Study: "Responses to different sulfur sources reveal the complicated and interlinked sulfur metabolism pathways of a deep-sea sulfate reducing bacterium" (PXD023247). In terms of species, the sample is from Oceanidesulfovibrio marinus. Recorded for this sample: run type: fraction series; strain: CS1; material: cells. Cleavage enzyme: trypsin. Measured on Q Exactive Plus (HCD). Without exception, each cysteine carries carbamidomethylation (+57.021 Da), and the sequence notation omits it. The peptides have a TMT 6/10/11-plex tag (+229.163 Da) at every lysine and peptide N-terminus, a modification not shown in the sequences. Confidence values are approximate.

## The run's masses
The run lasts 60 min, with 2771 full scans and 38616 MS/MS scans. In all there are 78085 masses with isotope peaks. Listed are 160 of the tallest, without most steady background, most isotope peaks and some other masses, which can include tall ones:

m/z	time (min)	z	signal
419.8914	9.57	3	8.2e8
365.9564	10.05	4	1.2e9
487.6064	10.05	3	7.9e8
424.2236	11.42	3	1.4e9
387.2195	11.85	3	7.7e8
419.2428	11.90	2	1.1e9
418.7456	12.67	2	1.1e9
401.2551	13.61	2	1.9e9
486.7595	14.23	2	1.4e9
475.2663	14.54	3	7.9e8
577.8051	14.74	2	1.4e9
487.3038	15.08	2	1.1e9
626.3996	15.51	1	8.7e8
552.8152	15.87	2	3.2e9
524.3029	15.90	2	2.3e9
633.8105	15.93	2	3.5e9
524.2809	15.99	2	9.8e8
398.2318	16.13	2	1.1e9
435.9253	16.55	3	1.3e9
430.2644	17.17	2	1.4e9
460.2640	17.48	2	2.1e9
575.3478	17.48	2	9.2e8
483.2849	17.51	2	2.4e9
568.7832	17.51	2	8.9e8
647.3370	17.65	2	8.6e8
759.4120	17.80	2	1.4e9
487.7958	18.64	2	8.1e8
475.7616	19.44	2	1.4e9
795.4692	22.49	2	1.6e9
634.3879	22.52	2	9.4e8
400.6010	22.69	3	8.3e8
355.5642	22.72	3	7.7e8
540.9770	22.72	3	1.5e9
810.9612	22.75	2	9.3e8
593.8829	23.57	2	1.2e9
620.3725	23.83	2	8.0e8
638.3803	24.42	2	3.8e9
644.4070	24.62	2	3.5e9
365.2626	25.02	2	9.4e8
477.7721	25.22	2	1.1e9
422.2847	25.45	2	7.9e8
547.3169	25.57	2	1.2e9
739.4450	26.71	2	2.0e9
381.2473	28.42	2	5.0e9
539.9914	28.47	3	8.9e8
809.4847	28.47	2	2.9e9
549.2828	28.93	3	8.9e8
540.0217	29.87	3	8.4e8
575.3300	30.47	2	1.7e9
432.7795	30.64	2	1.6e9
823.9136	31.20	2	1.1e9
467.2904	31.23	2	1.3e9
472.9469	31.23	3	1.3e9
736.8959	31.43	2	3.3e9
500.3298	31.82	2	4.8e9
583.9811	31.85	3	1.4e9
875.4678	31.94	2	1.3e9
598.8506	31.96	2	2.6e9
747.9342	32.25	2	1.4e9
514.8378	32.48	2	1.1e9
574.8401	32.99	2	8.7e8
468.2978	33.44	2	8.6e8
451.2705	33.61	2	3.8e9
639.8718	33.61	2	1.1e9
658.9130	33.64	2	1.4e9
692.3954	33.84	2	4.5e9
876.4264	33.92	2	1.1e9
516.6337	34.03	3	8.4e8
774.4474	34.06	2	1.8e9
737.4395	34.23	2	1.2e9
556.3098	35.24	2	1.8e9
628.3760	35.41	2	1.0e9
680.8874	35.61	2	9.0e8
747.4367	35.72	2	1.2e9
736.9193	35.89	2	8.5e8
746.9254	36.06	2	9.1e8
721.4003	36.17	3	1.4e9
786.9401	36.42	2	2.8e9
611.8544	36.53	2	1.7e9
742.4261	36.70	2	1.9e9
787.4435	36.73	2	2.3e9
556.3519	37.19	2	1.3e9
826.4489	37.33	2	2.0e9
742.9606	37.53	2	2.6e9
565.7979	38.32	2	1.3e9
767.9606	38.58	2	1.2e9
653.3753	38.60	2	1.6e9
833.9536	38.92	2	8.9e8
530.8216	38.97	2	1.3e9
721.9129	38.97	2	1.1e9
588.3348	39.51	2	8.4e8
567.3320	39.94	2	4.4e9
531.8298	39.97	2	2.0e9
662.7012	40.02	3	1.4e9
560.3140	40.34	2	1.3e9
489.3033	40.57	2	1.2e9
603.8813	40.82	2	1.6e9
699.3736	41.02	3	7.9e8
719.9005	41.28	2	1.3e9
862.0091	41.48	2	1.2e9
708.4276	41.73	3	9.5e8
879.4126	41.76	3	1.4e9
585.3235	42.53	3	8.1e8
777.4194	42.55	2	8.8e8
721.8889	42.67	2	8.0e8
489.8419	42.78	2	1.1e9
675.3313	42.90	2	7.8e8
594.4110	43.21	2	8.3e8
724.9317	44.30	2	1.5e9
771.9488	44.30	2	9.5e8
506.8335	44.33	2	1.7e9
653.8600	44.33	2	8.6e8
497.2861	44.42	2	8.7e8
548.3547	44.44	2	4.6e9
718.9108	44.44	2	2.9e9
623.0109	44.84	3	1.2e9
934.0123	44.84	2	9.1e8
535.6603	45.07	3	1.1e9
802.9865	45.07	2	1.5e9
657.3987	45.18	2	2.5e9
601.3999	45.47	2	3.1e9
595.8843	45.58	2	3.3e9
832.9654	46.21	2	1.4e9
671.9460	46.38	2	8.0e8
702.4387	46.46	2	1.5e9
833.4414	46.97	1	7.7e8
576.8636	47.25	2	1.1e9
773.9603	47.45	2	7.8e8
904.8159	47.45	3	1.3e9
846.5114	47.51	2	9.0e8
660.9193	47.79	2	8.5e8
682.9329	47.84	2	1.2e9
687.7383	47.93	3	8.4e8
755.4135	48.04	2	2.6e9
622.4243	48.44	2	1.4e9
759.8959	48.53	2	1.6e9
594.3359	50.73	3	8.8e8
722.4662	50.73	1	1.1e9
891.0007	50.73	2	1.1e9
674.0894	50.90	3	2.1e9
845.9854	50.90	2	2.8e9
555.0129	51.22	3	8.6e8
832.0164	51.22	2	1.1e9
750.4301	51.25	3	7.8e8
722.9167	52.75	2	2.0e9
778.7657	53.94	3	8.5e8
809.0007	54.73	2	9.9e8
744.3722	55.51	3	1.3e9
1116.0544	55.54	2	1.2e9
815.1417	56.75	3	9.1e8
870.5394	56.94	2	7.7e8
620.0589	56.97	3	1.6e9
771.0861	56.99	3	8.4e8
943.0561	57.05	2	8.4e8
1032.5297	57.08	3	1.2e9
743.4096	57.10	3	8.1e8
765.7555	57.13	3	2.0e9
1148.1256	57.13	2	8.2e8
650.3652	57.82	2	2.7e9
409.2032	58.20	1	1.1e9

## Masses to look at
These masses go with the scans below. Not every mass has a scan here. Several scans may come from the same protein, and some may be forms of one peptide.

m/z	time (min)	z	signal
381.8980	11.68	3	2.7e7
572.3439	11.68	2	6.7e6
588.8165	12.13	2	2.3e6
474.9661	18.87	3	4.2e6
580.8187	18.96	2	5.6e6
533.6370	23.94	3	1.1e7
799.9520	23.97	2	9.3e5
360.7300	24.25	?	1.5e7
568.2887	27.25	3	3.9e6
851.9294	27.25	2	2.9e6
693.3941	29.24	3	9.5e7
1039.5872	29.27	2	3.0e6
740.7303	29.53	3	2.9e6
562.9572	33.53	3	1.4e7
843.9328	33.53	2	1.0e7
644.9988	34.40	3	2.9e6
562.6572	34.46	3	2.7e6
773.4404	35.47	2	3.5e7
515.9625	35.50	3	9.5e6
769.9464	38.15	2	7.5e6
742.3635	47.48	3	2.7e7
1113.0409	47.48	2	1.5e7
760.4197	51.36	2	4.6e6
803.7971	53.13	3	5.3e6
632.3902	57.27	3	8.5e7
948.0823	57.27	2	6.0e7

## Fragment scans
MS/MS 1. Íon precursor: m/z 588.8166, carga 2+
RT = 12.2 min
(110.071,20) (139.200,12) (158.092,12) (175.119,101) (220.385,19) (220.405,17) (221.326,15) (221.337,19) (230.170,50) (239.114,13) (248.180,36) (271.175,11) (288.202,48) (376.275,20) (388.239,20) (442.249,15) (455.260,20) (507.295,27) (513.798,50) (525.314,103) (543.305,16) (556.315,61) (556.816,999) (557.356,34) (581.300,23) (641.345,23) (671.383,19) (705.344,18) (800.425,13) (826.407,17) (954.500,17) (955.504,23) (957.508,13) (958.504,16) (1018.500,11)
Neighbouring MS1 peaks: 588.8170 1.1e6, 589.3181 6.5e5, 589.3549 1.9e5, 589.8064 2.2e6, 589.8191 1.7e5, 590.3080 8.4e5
Candidate: M(ox)EAQPSIR [highly likely]
Protein: ABC transporter permease (DQK91_21155, A0A6P1ZA10)
Fragment assignments:
- p-CH4SO^2, 556.816
- y1, 175.119
- whole tag, 230.170
- y2, 288.202
- b4-CH4SO, 641.345
- y4-NH3, 455.260
- y6, 671.383
- b4, 705.344
- b2-CH4SO, 442.249
- y7, 800.425
- y1-NH3, 158.092
- y2-NH3, 271.175

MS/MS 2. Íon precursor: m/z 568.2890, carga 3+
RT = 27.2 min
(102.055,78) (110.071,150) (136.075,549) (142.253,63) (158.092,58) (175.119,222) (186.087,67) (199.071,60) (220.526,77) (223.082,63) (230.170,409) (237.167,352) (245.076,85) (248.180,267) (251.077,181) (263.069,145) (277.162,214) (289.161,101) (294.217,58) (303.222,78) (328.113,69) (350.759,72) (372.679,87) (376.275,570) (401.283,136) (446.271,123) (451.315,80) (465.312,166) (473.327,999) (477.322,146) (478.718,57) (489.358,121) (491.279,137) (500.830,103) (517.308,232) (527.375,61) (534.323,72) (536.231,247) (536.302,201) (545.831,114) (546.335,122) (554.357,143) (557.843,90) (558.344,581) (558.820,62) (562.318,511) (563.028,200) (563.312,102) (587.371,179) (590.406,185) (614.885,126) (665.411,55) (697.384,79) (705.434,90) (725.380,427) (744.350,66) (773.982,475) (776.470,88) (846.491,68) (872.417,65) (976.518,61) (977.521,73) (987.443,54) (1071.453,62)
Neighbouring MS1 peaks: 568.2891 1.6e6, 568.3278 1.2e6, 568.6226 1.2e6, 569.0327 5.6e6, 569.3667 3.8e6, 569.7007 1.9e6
Candidate: FNAYM(ox)DENPK [almost certain]
Protein: Glucan biosynthesis protein D (E8L03_05290, A0ABX6NCQ1)
Fragment assignments:
- y2, 473.327
- y1, 376.275
- imm Y, 136.075
- b3, 562.318
- b4, 725.380
- whole tag, 230.170
- y2^2, 237.167
- y3, 587.371
- b2, 491.279
- a4, 697.384
- imm E, 102.055
- a3, 534.323
- b5, 872.417
- b6, 987.443

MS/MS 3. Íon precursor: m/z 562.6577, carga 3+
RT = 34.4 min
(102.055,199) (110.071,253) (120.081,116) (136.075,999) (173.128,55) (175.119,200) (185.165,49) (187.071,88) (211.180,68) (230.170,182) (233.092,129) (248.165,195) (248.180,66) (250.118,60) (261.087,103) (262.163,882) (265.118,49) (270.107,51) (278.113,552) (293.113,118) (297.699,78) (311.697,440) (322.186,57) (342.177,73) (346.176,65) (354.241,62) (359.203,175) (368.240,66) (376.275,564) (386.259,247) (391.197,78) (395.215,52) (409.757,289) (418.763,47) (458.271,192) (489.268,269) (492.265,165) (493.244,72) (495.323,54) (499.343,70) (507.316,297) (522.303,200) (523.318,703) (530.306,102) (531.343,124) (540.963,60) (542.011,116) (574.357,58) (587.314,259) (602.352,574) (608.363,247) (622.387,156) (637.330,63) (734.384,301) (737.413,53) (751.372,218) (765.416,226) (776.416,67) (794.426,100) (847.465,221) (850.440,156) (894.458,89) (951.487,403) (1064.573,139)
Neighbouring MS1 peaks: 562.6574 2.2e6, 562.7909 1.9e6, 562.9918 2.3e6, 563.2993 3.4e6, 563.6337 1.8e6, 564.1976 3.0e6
Candidate: GVHVITVNDYLAR [almost certain]
Protein: Protein translocase subunit SecA (secA, A0A6P1ZP92)
Fragment assignments:
- imm Y, 136.075
- b3^2, 262.163
- b3, 523.318
- b4^2, 311.697
- y8, 951.487
- b6-H2O^2, 409.757
- imm H, 110.071
- b2, 386.259
- y6, 751.372
- y4, 522.303
- y1, 175.119
- whole tag, 230.170
- b4, 622.387
- y7, 850.440
- y9, 1064.573
- b5^2, 368.240
- y5, 637.330
- a3, 495.323
- b6^2, 418.763

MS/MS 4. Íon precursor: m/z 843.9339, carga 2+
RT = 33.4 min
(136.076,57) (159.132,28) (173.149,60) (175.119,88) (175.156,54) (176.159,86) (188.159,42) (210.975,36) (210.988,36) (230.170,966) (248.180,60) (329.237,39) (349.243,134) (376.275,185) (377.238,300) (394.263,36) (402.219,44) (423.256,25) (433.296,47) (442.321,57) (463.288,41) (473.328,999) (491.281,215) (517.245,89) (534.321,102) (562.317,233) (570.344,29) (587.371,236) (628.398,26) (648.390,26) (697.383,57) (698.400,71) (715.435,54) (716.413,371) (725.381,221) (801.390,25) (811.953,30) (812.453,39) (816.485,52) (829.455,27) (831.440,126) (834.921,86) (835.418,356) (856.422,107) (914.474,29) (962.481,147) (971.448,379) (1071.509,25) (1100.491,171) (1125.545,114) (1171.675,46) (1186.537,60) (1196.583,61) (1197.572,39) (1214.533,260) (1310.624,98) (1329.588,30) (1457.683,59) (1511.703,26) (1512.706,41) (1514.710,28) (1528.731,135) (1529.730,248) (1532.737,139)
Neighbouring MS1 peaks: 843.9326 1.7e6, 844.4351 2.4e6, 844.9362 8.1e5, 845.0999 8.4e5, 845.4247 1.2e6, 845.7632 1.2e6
Compared with scan 2, this peptide measures about 15.99 Da lighter. Recurring here: that scan's b2, b3, b4, y1, y2 and y3. Shifted by that mass: that scan's b5 to 856.422, b6 to 971.448.
Candidate: FNAYMDENPK [almost certain]
Protein: Glucan biosynthesis protein D (E8L03_05290, A0ABX6NCQ1)
Fragment assignments:
- y2, 473.328
- whole tag, 230.170
- b6, 971.448
- y4, 716.413
- p-NH3^2, 835.418
- b1, 377.238
- b8, 1214.533
- y3, 587.371
- b3, 562.317
- b4, 725.381
- b2, 491.281
- y1, 376.275
- b7, 1100.491
- y6, 962.481
- a1, 349.243
- y5, 831.440
- y7, 1125.545
- b5, 856.422
- a3, 534.321
- y9, 1310.624
- p-H2O^2, 834.921
- y4-H2O, 698.400
- y8, 1196.583
- a8, 1186.537
- imm Y, 136.076
- a4, 697.383
- a2, 463.288
- y3-NH3, 570.344
Probably co-isolated: GDDQGVLTSVALQR (2+), giving y1 175.119, b2 402.219, b3 517.245, b6 801.390, b7 914.474, y11 1171.675

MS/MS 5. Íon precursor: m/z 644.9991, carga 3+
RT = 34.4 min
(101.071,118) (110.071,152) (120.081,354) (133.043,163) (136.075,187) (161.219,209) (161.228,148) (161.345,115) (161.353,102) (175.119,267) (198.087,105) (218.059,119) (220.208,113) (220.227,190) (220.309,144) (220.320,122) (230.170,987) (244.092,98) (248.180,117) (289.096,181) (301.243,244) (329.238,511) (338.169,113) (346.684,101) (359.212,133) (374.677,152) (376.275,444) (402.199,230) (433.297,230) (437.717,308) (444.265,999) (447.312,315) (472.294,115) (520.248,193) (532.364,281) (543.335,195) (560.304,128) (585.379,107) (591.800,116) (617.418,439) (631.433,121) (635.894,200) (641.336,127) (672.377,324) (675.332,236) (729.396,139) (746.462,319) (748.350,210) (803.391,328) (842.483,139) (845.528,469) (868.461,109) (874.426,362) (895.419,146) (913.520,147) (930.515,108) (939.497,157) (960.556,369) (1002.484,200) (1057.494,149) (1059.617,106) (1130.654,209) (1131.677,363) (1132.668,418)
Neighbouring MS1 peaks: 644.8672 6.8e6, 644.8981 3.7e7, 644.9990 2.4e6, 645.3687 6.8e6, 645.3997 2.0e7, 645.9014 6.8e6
Candidate: M(ox)QNEFVANISHELR [highly likely]
Protein: histidine kinase (E8L03_20150, A0ABX6NLI4)
Fragment assignments:
- whole tag, 230.170
- imm F, 120.081
- y1, 175.119
- b4, 748.350
- y8, 939.497
- imm H, 110.071
- b5, 895.419
- y5, 641.336
- imm Q, 101.071
- y7, 868.461
Probably co-isolated: VDVEGLAK (2+), giving y1 376.275, b2 444.265, y2 447.312, b3 543.335, y4 617.418, b4 672.377, b5 729.396, y5 746.462, b6 842.483, y6 845.528, b7 913.520, y7 960.556

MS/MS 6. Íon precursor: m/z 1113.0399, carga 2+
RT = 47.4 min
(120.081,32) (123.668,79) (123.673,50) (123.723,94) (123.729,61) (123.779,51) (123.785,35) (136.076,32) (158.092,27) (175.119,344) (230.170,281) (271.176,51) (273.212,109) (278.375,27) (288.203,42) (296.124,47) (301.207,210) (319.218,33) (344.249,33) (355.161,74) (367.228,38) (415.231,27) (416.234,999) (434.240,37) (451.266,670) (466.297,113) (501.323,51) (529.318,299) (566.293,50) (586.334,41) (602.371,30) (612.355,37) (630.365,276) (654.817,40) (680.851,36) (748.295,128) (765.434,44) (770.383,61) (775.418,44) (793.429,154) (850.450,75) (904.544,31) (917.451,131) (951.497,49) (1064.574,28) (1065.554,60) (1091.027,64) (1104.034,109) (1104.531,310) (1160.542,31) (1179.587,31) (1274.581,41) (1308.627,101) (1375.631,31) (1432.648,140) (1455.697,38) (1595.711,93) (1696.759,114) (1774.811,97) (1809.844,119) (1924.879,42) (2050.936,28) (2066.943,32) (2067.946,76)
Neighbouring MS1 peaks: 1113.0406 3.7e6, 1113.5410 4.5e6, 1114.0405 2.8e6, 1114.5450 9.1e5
Candidate: ADITYGTNNEFGFDYLR [almost certain]
Protein: Protein translocase subunit SecA (secA, A0A6P1ZP92)
Fragment assignments:
- b2, 416.234
- y3, 451.266
- y1, 175.119
- p-NH3^2, 1104.531
- b3, 529.318
- whole tag, 230.170
- b4, 630.365
- b1, 301.207
- b5, 793.429
- y12, 1432.648
- y7, 917.451
- y15, 1809.844
- y14, 1696.759
- a1, 273.212
- p-H2O^2, 1104.034
- b10, 1308.627
- b14, 1774.811
- y13, 1595.711
- b6, 850.450
- y6, 770.383
- y2-NH3, 271.176
- a3, 501.323
- y4, 566.293
- b7, 951.497
- b5-H2O, 775.418
- a5, 765.434
- y2, 288.203
- y16, 1924.879
- y10, 1274.581
- b11, 1455.697
- b4-H2O, 612.355
- y3-NH3, 434.240
- imm Y, 136.076
- imm F, 120.081
- y9, 1160.542
- y11, 1375.631
- b9, 1179.587
- a4, 602.371
- y1-NH3, 158.092

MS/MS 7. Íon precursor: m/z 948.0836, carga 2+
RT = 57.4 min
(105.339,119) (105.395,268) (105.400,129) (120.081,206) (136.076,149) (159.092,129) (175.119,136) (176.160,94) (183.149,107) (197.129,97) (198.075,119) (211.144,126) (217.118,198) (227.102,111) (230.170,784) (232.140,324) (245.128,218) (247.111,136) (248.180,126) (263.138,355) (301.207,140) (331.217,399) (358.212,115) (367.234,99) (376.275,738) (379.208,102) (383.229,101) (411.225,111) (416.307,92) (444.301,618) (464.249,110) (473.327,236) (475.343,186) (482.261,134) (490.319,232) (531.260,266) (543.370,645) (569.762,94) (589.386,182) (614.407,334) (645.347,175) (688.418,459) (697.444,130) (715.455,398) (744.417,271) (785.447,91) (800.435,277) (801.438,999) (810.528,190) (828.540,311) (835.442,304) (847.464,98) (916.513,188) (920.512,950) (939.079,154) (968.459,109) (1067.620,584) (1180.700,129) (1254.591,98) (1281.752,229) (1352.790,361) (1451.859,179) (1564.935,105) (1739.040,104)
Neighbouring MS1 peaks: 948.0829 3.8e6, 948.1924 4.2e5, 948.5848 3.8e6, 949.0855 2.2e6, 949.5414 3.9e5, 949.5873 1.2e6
Candidate: TLVATLPVVLNALEGR [almost certain]
Protein: Protein translocase subunit SecA (secA, A0A6P1ZP92)
Fragment assignments:
- whole tag, 230.170
- b3, 543.370
- b2, 444.301
- y10, 1067.620
- b1, 331.217
- b5, 715.455
- y13, 1352.790
- b4, 614.407
- y2, 232.140
- b6, 828.540
- y12, 1281.752
- b6-H2O, 810.528
- y14, 1451.859
- p-H2O^2, 939.079
- y1, 175.119
- b5-H2O, 697.444
- y11, 1180.700
- y15, 1564.935
- int(ATLP), 383.229
- a2, 416.307

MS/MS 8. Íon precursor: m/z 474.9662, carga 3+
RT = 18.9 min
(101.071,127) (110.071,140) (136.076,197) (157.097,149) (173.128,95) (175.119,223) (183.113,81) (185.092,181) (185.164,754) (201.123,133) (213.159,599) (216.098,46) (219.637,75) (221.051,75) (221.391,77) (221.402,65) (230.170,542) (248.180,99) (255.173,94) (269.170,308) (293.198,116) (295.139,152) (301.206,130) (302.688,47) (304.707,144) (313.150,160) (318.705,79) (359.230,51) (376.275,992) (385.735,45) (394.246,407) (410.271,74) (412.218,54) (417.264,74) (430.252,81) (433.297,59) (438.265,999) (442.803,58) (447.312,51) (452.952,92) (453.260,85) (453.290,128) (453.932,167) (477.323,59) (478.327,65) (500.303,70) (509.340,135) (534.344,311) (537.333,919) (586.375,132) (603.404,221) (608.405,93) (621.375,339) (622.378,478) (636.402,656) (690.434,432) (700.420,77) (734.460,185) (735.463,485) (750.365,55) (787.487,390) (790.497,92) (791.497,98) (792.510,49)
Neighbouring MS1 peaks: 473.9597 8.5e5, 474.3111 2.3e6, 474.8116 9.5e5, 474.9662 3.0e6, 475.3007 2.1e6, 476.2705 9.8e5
Candidate: AHVVPSQVK [almost certain]
Protein: SPOR domain-containing protein (E8L03_05480, A0ABX6NEC2)
Fragment assignments:
- b2, 438.265
- y1, 376.275
- b3, 537.333
- b4, 636.402
- whole tag, 230.170
- y4, 690.434
- y5^2, 394.246
- y5, 787.487
- b3^2, 269.170
- y3, 603.404
- int(PS), 185.092
- int(PSQ), 313.150
- int(PSQ-H2O), 295.139
- int(PS-CO), 157.097
- imm H, 110.071
- a3, 509.340
- y3-NH3, 586.375
- b1, 301.206
- imm Q, 101.071
- a4, 608.405
- b4^2, 318.705
- b2^2, 219.637
- a2, 410.271
- int(VPSQ), 412.218
- int(SQ), 216.098
- y5-NH3^2, 385.735

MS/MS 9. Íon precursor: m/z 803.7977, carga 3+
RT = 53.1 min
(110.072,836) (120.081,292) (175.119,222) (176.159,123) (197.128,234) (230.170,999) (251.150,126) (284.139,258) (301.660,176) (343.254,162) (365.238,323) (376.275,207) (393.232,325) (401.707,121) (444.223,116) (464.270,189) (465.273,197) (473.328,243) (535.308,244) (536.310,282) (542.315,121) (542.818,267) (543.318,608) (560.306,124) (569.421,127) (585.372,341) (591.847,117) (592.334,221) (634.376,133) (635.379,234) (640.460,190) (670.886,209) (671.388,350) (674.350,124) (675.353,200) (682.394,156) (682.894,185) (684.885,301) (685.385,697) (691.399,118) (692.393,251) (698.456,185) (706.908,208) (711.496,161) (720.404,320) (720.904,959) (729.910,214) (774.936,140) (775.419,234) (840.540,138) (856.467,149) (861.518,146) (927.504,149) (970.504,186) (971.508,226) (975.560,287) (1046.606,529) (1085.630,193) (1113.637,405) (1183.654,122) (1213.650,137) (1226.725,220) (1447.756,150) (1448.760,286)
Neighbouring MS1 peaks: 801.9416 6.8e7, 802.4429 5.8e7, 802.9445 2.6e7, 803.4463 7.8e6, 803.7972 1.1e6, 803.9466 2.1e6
Candidate: LLLAAETGDLHANYLPVITR [almost certain]
Protein: histidine kinase (DQK91_09320, A0A6P1ZGG1)
Fragment assignments:
- whole tag, 230.170
- imm H, 110.072
- y9, 1046.606
- b9, 1113.637
- y5, 585.372
- y8, 975.560
- y1, 175.119
- y10^2, 592.334
- b10, 1226.725
- b4, 640.460
- y6, 698.456
- b11^2 iso1, 682.894
- b1, 343.254
- b5, 711.496
- b11^2, 682.394
- b14^2, 856.467
- y7, 861.518
- b13^2, 774.936
- b6, 840.540
- b3, 569.421
- y10, 1183.654

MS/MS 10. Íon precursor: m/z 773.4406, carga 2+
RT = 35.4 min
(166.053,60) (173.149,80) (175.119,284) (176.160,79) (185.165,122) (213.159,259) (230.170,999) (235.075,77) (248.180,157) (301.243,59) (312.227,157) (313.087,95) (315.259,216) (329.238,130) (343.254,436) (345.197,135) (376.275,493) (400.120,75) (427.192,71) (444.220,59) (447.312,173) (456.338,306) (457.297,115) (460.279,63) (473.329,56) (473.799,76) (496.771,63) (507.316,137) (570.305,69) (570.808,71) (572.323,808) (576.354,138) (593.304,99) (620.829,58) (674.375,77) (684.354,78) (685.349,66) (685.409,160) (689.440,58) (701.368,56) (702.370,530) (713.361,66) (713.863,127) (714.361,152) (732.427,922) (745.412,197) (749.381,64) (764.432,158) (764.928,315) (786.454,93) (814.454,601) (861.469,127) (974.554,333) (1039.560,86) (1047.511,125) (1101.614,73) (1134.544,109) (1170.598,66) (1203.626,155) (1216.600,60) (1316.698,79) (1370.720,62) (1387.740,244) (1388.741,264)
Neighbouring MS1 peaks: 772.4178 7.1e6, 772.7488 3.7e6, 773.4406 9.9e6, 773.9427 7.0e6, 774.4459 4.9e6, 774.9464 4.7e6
Candidate: INDLEPQMK [almost certain]
Protein: Protein translocase subunit SecA (secA, A0A6P1ZP92)
Fragment assignments:
- whole tag, 230.170
- y4, 732.427
- b3, 572.323
- b5, 814.454
- y1, 376.275
- b1, 343.254
- y6, 974.554
- p-NH3^2, 764.928
- a1, 315.259
- b4, 685.409
- p-H2O^2, 764.432
- y8, 1203.626
- y2, 507.316
- y5, 861.469
- b2, 457.297
- y8-H2O^2, 593.304
- a5, 786.454
- b7, 1039.560
- b8, 1170.598

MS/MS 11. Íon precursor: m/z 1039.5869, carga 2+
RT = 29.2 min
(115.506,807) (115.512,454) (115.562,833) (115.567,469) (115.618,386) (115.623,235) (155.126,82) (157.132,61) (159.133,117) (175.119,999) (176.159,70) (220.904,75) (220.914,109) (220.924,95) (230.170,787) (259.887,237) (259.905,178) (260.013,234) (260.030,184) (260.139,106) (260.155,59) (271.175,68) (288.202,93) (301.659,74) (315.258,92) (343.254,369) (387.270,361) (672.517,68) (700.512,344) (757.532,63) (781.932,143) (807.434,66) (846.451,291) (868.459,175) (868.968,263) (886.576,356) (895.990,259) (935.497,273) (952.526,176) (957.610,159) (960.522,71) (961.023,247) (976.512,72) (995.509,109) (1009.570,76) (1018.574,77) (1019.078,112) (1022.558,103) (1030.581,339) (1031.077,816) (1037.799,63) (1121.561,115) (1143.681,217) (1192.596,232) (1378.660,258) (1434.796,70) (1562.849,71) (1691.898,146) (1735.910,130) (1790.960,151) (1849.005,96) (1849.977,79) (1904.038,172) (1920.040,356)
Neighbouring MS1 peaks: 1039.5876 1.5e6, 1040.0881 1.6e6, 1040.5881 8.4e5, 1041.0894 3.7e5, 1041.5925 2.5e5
Candidate: LKGEAGEQYQEVLR [almost certain]
Protein: Protein translocase subunit SecA (secA, A0A6P1ZP92)
Fragment assignments:
- y1, 175.119
- p-NH3^2, 1031.077
- whole tag, 230.170
- b1, 343.254
- y3, 387.270
- b4, 886.576
- b2, 700.512
- p-H2O^2, 1030.581
- b11^2, 846.451
- y7, 935.497
- y13^2 iso1, 868.968
- b12^2, 895.990
- y12, 1378.660
- y10, 1192.596
- b7, 1143.681
- b13^2, 952.526
- y13^2, 868.459
- b13, 1904.038
- b5, 957.610
- b12, 1790.960
- b11, 1691.898
- b10^2, 781.932
- y13, 1735.910
- y9, 1121.561
- y2, 288.202
- a1, 315.258
- b10, 1562.849
- b9, 1434.796
- a2, 672.517
- y2-NH3, 271.175
- y6, 807.434
- b3, 757.532

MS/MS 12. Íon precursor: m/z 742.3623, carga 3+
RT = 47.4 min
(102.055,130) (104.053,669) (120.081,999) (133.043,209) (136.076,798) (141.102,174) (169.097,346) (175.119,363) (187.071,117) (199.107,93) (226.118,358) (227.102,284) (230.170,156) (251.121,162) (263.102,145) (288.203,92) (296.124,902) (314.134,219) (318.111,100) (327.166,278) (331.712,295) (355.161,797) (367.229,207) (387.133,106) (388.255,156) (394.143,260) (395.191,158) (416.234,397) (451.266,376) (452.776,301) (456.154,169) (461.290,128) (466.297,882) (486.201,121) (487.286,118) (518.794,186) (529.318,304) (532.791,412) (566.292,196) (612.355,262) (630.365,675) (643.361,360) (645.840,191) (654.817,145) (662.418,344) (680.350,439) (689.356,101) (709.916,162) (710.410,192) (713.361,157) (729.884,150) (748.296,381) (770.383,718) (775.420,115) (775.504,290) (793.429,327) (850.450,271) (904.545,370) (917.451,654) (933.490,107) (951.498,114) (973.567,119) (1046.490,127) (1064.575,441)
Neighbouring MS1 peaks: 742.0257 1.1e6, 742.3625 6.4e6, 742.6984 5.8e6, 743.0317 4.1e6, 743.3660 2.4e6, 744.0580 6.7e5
Same neutral mass as scan 6, at another charge and at about the same time. Shared peaks include that scan's b6, b7, y1, y2, y3, y4, y6 and y7.
Candidate: ADITYGTNNEFGFDYLR [almost certain]
Protein: Protein translocase subunit SecA (secA, A0A6P1ZP92)
Fragment assignments:
- imm F, 120.081
- imm Y, 136.076
- y6, 770.383
- b4, 630.365
- y7, 917.451
- b2, 416.234
- y3, 451.266
- y1, 175.119
- b5, 793.429
- b3, 529.318
- b6, 850.450
- b4-H2O, 612.355
- y4, 566.292
- y5, 713.361
- whole tag, 230.170
- imm E, 102.055
- y8, 1046.490
- b5-H2O, 775.420
- b7, 951.498
- b7-H2O, 933.490
- y2, 288.203

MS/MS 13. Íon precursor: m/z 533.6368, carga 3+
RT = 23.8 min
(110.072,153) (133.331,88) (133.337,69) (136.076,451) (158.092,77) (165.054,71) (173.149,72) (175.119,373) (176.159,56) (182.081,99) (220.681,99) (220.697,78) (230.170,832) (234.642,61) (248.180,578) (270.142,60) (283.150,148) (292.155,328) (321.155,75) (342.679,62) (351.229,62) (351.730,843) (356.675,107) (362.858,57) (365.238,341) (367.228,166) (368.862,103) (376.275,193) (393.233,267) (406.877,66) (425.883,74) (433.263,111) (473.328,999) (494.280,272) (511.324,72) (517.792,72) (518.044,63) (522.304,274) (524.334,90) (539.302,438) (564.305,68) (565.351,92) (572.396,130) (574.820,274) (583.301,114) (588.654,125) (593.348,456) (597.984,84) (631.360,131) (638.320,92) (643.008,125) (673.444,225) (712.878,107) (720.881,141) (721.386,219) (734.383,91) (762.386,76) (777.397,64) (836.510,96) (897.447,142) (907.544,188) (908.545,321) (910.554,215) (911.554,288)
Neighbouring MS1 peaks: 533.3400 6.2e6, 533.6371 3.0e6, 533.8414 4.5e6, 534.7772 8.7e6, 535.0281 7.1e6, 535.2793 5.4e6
Candidate: KDYPDAIYR [almost certain]
Protein: Protein translocase subunit SecA (secA, A0A6P1ZP92)
Fragment assignments:
- b2^2, 351.730
- whole tag, 230.170
- imm Y, 136.076
- b5^2, 539.302
- y1, 175.119
- y4, 522.304
- b6^2, 574.820
- y7, 897.447
- b7^2, 631.360
- b3^2, 433.263
- y6, 734.383
- y1-NH3, 158.092
- y2-NH3, 321.155

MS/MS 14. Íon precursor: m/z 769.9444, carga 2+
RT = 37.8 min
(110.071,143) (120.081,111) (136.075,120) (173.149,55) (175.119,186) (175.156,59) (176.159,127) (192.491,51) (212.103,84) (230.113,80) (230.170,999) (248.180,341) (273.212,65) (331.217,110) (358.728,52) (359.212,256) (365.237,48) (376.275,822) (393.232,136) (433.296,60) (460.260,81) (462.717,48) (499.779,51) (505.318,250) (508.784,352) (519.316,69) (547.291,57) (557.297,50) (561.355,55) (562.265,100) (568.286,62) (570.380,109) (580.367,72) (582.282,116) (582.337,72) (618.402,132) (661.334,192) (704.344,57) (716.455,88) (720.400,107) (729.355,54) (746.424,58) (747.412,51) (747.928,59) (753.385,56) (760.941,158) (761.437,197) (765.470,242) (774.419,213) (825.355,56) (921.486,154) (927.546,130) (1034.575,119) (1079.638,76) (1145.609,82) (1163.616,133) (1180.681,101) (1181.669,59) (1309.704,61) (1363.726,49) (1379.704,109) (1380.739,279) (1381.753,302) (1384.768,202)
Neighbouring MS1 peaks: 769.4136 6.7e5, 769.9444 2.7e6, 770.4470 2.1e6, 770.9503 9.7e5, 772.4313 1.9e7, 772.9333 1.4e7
Candidate: ETSNIFLEK [almost certain]
Protein: histidine kinase (E8L03_20150, A0ABX6NLI4)
Fragment assignments:
- whole tag, 230.170
- y1, 376.275
- b1, 359.212
- y2, 505.318
- y4, 765.470
- b5, 774.419
- p-NH3^2, 761.437
- b4, 661.334
- p-H2O^2, 760.941
- b6, 921.486
- b8, 1163.616
- y3, 618.402
- b7, 1034.575
- imm F, 120.081
- a1, 331.217
- y8, 1180.681
- b8-H2O, 1145.609
- b2, 460.260
- y7, 1079.638
- a5, 746.424
- b3, 547.291

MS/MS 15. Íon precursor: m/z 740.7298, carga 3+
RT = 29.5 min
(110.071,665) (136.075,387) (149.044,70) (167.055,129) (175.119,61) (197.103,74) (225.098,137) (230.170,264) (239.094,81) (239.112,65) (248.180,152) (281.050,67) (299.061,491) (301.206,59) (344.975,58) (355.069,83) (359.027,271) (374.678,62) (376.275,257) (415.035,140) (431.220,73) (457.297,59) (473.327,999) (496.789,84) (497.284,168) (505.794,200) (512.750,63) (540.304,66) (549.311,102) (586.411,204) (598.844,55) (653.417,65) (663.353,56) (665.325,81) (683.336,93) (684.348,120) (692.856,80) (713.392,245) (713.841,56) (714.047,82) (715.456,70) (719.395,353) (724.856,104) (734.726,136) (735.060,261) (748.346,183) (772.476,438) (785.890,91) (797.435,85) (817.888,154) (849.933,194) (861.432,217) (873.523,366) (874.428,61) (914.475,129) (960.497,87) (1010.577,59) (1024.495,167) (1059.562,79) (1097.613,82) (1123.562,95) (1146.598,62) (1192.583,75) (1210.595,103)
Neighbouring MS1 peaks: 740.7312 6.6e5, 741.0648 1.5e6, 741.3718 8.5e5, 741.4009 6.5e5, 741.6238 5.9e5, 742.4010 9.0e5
Candidate: AM(ox)ANDLYVSHTGELPK [almost certain]
Protein: Glucan biosynthesis protein D (E8L03_05290, A0ABX6NCQ1)
Fragment assignments:
- y2, 473.327
- imm H, 110.071
- y5, 772.476
- imm Y, 136.075
- y6, 873.523
- p-CH4SO^3, 719.395
- whole tag, 230.170
- p-H2O^3 iso1, 735.060
- y1, 376.275
- b6, 861.432
- y3, 586.411
- y7^2, 505.794
- b5, 748.346
- y7-NH3^2, 497.284
- b7, 1024.495
- b13^2, 817.888
- int(SH), 225.098
- p-H2O^3, 734.726
- b5-CH4SO, 684.348
- b11^2, 724.856
- b9, 1210.595
- y8^2, 549.311
- b8, 1123.562
- y15^2, 960.497
- b6-CH4SO, 797.435
- y7-H2O^2, 496.789
- y8, 1097.613
- b10-H2O^2, 665.325
- b8-CH4SO, 1059.562
- b9-H2O, 1192.583
- int(SH-CO), 197.103
- y4, 715.456
- y8-H2O^2, 540.304
- int(HT), 239.112
- b9-CH4SO, 1146.598
- b14^2, 874.428
- b1, 301.206
- y7, 1010.577
- y9^2, 598.844

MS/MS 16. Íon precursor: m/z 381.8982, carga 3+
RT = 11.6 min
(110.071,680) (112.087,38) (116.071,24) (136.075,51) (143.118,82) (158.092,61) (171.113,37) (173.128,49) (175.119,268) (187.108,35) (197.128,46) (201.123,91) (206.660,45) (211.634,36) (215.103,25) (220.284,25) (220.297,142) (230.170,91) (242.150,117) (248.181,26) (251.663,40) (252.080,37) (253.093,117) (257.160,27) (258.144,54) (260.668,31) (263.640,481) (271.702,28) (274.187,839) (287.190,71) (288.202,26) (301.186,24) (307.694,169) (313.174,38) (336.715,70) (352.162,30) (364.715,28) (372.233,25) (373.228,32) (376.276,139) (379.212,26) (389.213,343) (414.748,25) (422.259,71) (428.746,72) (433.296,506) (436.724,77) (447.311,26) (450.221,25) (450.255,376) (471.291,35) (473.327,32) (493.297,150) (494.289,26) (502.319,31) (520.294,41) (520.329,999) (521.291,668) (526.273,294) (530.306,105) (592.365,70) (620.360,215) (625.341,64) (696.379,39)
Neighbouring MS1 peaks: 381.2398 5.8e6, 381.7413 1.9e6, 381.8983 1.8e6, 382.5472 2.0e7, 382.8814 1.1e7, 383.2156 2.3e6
Candidate: RIDNQLR [highly likely]
Protein: Protein translocase subunit SecA (secA, A0A6P1ZP92)
Fragment assignments:
- y1, 175.119
- b3^2, 307.694
- y4, 530.306
- whole tag, 230.170
- b5^2, 428.746
- y1-NH3, 158.092
- imm R-NH3, 112.087
- b4^2, 364.715
- y2, 288.202

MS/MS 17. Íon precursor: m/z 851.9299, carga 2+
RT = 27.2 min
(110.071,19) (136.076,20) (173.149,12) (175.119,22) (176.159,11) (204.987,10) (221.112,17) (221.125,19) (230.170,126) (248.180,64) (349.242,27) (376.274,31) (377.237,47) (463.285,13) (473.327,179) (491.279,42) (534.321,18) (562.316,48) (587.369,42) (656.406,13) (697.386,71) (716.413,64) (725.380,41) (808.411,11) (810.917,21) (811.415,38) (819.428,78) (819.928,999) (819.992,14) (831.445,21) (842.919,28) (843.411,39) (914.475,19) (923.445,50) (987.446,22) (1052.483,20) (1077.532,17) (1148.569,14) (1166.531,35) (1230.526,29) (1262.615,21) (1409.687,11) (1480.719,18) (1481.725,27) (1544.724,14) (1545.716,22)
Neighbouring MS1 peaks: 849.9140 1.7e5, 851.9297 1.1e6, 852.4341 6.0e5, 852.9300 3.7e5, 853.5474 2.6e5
The same neutral mass as scan 2, in a different charge state and at about the same time. The peaks in common include scan 2's b2, b3, b4, b6, y1, y2 and y3.
Candidate: FNAYM(ox)DENPK [almost certain]
Protein: Glucan biosynthesis protein D (E8L03_05290, A0ABX6NCQ1)
Fragment assignments:
- p-CH4SO^2, 819.928
- y2, 473.327
- whole tag, 230.170
- a4, 697.386
- y4, 716.413
- b6-CH4SO, 923.445
- b3, 562.316
- b1, 377.237
- y3, 587.369
- b2, 491.279
- b4, 725.380
- p-NH3^2, 843.411
- b8-CH4SO, 1166.531
- y1, 376.274
- b8, 1230.526
- p-H2O^2, 842.919
- a1, 349.242
- b6, 987.446
- y5, 831.445
- y9-CH4SO, 1262.615
- imm Y, 136.076
- b7-CH4SO, 1052.483
- y6-CH4SO, 914.475
- a3, 534.321
- y7-CH4SO, 1077.532
- y8-CH4SO, 1148.569
- a2, 463.285
- b5-CH4SO, 808.411

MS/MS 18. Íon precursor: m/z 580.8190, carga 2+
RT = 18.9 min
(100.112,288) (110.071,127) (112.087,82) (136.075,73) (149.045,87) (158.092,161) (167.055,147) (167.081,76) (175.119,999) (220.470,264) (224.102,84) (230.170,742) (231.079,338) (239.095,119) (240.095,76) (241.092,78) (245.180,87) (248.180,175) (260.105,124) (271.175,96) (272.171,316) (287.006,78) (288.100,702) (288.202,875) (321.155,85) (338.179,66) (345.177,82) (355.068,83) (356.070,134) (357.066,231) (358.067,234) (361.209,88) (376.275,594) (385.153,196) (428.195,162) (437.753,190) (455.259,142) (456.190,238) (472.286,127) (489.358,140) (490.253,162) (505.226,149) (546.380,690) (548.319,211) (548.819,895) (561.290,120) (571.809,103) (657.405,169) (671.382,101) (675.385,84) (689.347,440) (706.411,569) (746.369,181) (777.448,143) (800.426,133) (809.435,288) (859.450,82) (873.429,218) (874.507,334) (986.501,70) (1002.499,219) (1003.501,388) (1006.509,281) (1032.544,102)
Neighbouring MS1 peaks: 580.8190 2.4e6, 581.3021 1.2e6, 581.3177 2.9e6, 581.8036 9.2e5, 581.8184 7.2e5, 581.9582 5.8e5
Against scan 1, the neutral mass is about 16.00 Da lighter. Recurring here: scan 1's y1, y2, y6 and y7. Moved by the same mass: that scan's b4 to 689.347.
Candidate: MEAQPSIR [almost certain]
Protein: ABC transporter permease (DQK91_21155, A0A6P1ZA10)
Fragment assignments:
- y1, 175.119
- y2, 288.202
- whole tag, 230.170
- b4, 689.347
- b6, 873.429
- b2, 490.253
- y1-NH3, 158.092
- y4-NH3, 455.259
- y7, 800.426
- y4, 472.286
- b3, 561.290
- p-H2O^2, 571.809
- y6, 671.382
- y2-NH3, 271.175
- b1, 361.209
- imm R-NH3, 112.087

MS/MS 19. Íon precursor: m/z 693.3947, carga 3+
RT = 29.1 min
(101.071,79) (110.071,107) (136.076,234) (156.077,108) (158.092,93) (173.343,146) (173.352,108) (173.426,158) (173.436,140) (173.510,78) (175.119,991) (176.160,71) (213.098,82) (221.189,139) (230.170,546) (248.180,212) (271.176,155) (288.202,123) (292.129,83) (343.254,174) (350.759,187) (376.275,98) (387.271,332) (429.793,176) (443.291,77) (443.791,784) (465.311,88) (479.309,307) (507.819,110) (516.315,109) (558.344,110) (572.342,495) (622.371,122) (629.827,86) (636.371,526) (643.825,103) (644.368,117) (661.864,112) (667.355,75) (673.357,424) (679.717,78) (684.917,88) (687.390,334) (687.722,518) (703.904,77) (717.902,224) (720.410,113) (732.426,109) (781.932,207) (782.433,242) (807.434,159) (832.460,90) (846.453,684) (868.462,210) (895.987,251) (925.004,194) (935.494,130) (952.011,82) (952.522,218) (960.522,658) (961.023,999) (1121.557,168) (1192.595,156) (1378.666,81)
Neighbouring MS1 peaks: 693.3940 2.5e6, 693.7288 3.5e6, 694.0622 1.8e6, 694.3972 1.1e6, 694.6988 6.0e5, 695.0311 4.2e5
Same neutral mass as scan 11, at another charge and at about the same time. Recurring here: that scan's y2, y3, y6, y7, y9, y10, y12 and y13^2.
Candidate: LKGEAGEQYQEVLR [almost certain]
Protein: Protein translocase subunit SecA (secA, A0A6P1ZP92)
Fragment assignments:
- y1, 175.119
- b4^2, 443.791
- b11^2, 846.453
- whole tag, 230.170
- b8^2, 636.371
- p-NH3^3, 687.722
- b7^2, 572.342
- p-H2O^3, 687.390
- y3, 387.271
- b5^2, 479.309
- b12^2, 895.987
- b10^2 iso1, 782.433
- imm Y, 136.076
- b9^2, 717.902
- b13^2, 952.522
- y13^2, 868.462
- b10^2, 781.932
- b2^2, 350.759
- b1, 343.254
- y9, 1121.557
- y6, 807.434
- y10, 1192.595
- y2-NH3, 271.176
- y7, 935.494
- y2, 288.202
- y5, 644.368
- b6^2, 507.819
- y4, 516.315
- y1-NH3, 158.092
- int(QY), 292.129
- y12, 1378.666
- imm Q, 101.071

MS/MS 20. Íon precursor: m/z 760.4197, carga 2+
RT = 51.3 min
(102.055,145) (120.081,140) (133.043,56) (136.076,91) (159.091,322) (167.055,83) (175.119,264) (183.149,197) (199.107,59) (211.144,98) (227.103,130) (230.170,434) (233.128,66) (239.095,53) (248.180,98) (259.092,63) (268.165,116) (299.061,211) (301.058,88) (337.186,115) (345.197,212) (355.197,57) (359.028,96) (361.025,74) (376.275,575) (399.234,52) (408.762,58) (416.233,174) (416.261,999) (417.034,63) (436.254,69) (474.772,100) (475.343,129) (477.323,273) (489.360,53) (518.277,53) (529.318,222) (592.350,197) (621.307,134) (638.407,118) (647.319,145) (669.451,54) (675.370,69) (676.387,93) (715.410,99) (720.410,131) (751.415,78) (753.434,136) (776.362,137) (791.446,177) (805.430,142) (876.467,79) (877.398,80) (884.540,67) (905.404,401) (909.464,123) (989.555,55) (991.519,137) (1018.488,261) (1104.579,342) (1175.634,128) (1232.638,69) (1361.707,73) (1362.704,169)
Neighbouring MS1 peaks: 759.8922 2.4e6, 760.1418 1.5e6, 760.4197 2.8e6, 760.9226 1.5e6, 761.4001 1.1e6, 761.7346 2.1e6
Candidate: DAIFEALDAGIR [almost certain]
Protein: Succinate--CoA ligase subunit alpha (DQK91_05205, A0A6P1ZNV9)
Fragment assignments:
- y4, 416.261
- whole tag, 230.170
- b8, 1104.579
- y1, 175.119
- b3, 529.318
- b1, 345.197
- b2, 416.233
- imm E, 102.055
- b5, 805.430
- imm F, 120.081
- y9, 991.519
- y7, 715.410
- b4, 676.387
- b6, 876.467
- p-H2O^2, 751.415
- b10, 1232.638
- b7, 989.555
- y4-NH3, 399.234
Probably co-isolated: SSGGEEELPIGSVVMATGWQAQDTK (4+), giving y1 376.275, y2 477.323, b4 518.277, y3 592.350, b5 647.319, y4 720.410, b6 776.362, y5 791.446, b7 905.404, b8 1018.488

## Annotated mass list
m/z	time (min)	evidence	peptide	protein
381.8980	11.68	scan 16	RIDNQLR	secA
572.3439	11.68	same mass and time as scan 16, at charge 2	RIDNQLR	secA
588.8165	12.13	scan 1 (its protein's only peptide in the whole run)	M(ox)EAQPSIR	ABC transporter permease (A0A6P1ZA10) (rests on one peptide)
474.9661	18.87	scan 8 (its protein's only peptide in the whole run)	AHVVPSQVK	SPOR domain-containing protein (A0ABX6NEC2) (rests on one peptide)
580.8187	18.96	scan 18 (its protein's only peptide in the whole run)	MEAQPSIR	ABC transporter permease (A0A6P1ZA10) (rests on one peptide)
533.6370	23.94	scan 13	KDYPDAIYR	secA
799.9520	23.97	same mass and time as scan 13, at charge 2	KDYPDAIYR	secA
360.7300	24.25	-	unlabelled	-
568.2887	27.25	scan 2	FNAYM(ox)DENPK	Glucan biosynthesis protein D (A0ABX6NCQ1)
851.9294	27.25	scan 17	FNAYM(ox)DENPK	Glucan biosynthesis protein D (A0ABX6NCQ1)
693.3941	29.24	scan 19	LKGEAGEQYQEVLR	secA
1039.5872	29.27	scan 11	LKGEAGEQYQEVLR	secA
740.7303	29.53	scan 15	AM(ox)ANDLYVSHTGELPK	Glucan biosynthesis protein D (A0ABX6NCQ1)
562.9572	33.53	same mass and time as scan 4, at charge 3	FNAYMDENPK	Glucan biosynthesis protein D (A0ABX6NCQ1)
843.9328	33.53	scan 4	FNAYMDENPK	Glucan biosynthesis protein D (A0ABX6NCQ1)
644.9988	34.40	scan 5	M(ox)QNEFVANISHELR	histidine kinase (A0ABX6NLI4)
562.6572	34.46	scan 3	GVHVITVNDYLAR	secA
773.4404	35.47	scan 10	INDLEPQMK	secA
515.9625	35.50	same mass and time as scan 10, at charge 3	INDLEPQMK	secA
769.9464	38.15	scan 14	ETSNIFLEK	histidine kinase (A0ABX6NLI4)
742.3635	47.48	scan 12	ADITYGTNNEFGFDYLR	secA
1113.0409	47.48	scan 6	ADITYGTNNEFGFDYLR	secA
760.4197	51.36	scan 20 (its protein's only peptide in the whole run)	DAIFEALDAGIR	Succinate--CoA ligase subunit alpha (A0A6P1ZNV9) (rests on one peptide)
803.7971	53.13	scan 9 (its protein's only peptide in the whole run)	LLLAAETGDLHANYLPVITR	histidine kinase (A0A6P1ZGG1) (rests on one peptide)
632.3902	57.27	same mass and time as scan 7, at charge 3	TLVATLPVVLNALEGR	secA
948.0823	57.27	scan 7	TLVATLPVVLNALEGR	secA

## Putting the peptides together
- Scans 2, 4, 15 and 17: 2 peptides of Glucan biosynthesis protein D (E8L03_05290, A0ABX6NCQ1). These scans cover residues 53-68 and 316-325 of its 536 residues.
- Scans 3, 6, 7, 10, 11, 12, 13, 16 and 19: 7 peptides of Protein translocase subunit SecA (secA, A0A6P1ZP92). These scans cover residues 28-36, 109-137, 172-188, 403-411, 519-525 and 696-709 of its 839 residues.
- Scans 5 and 14: 2 peptides of histidine kinase (E8L03_20150, A0ABX6NLI4). These scans cover residues 314-327 and 396-404 of its 833 residues.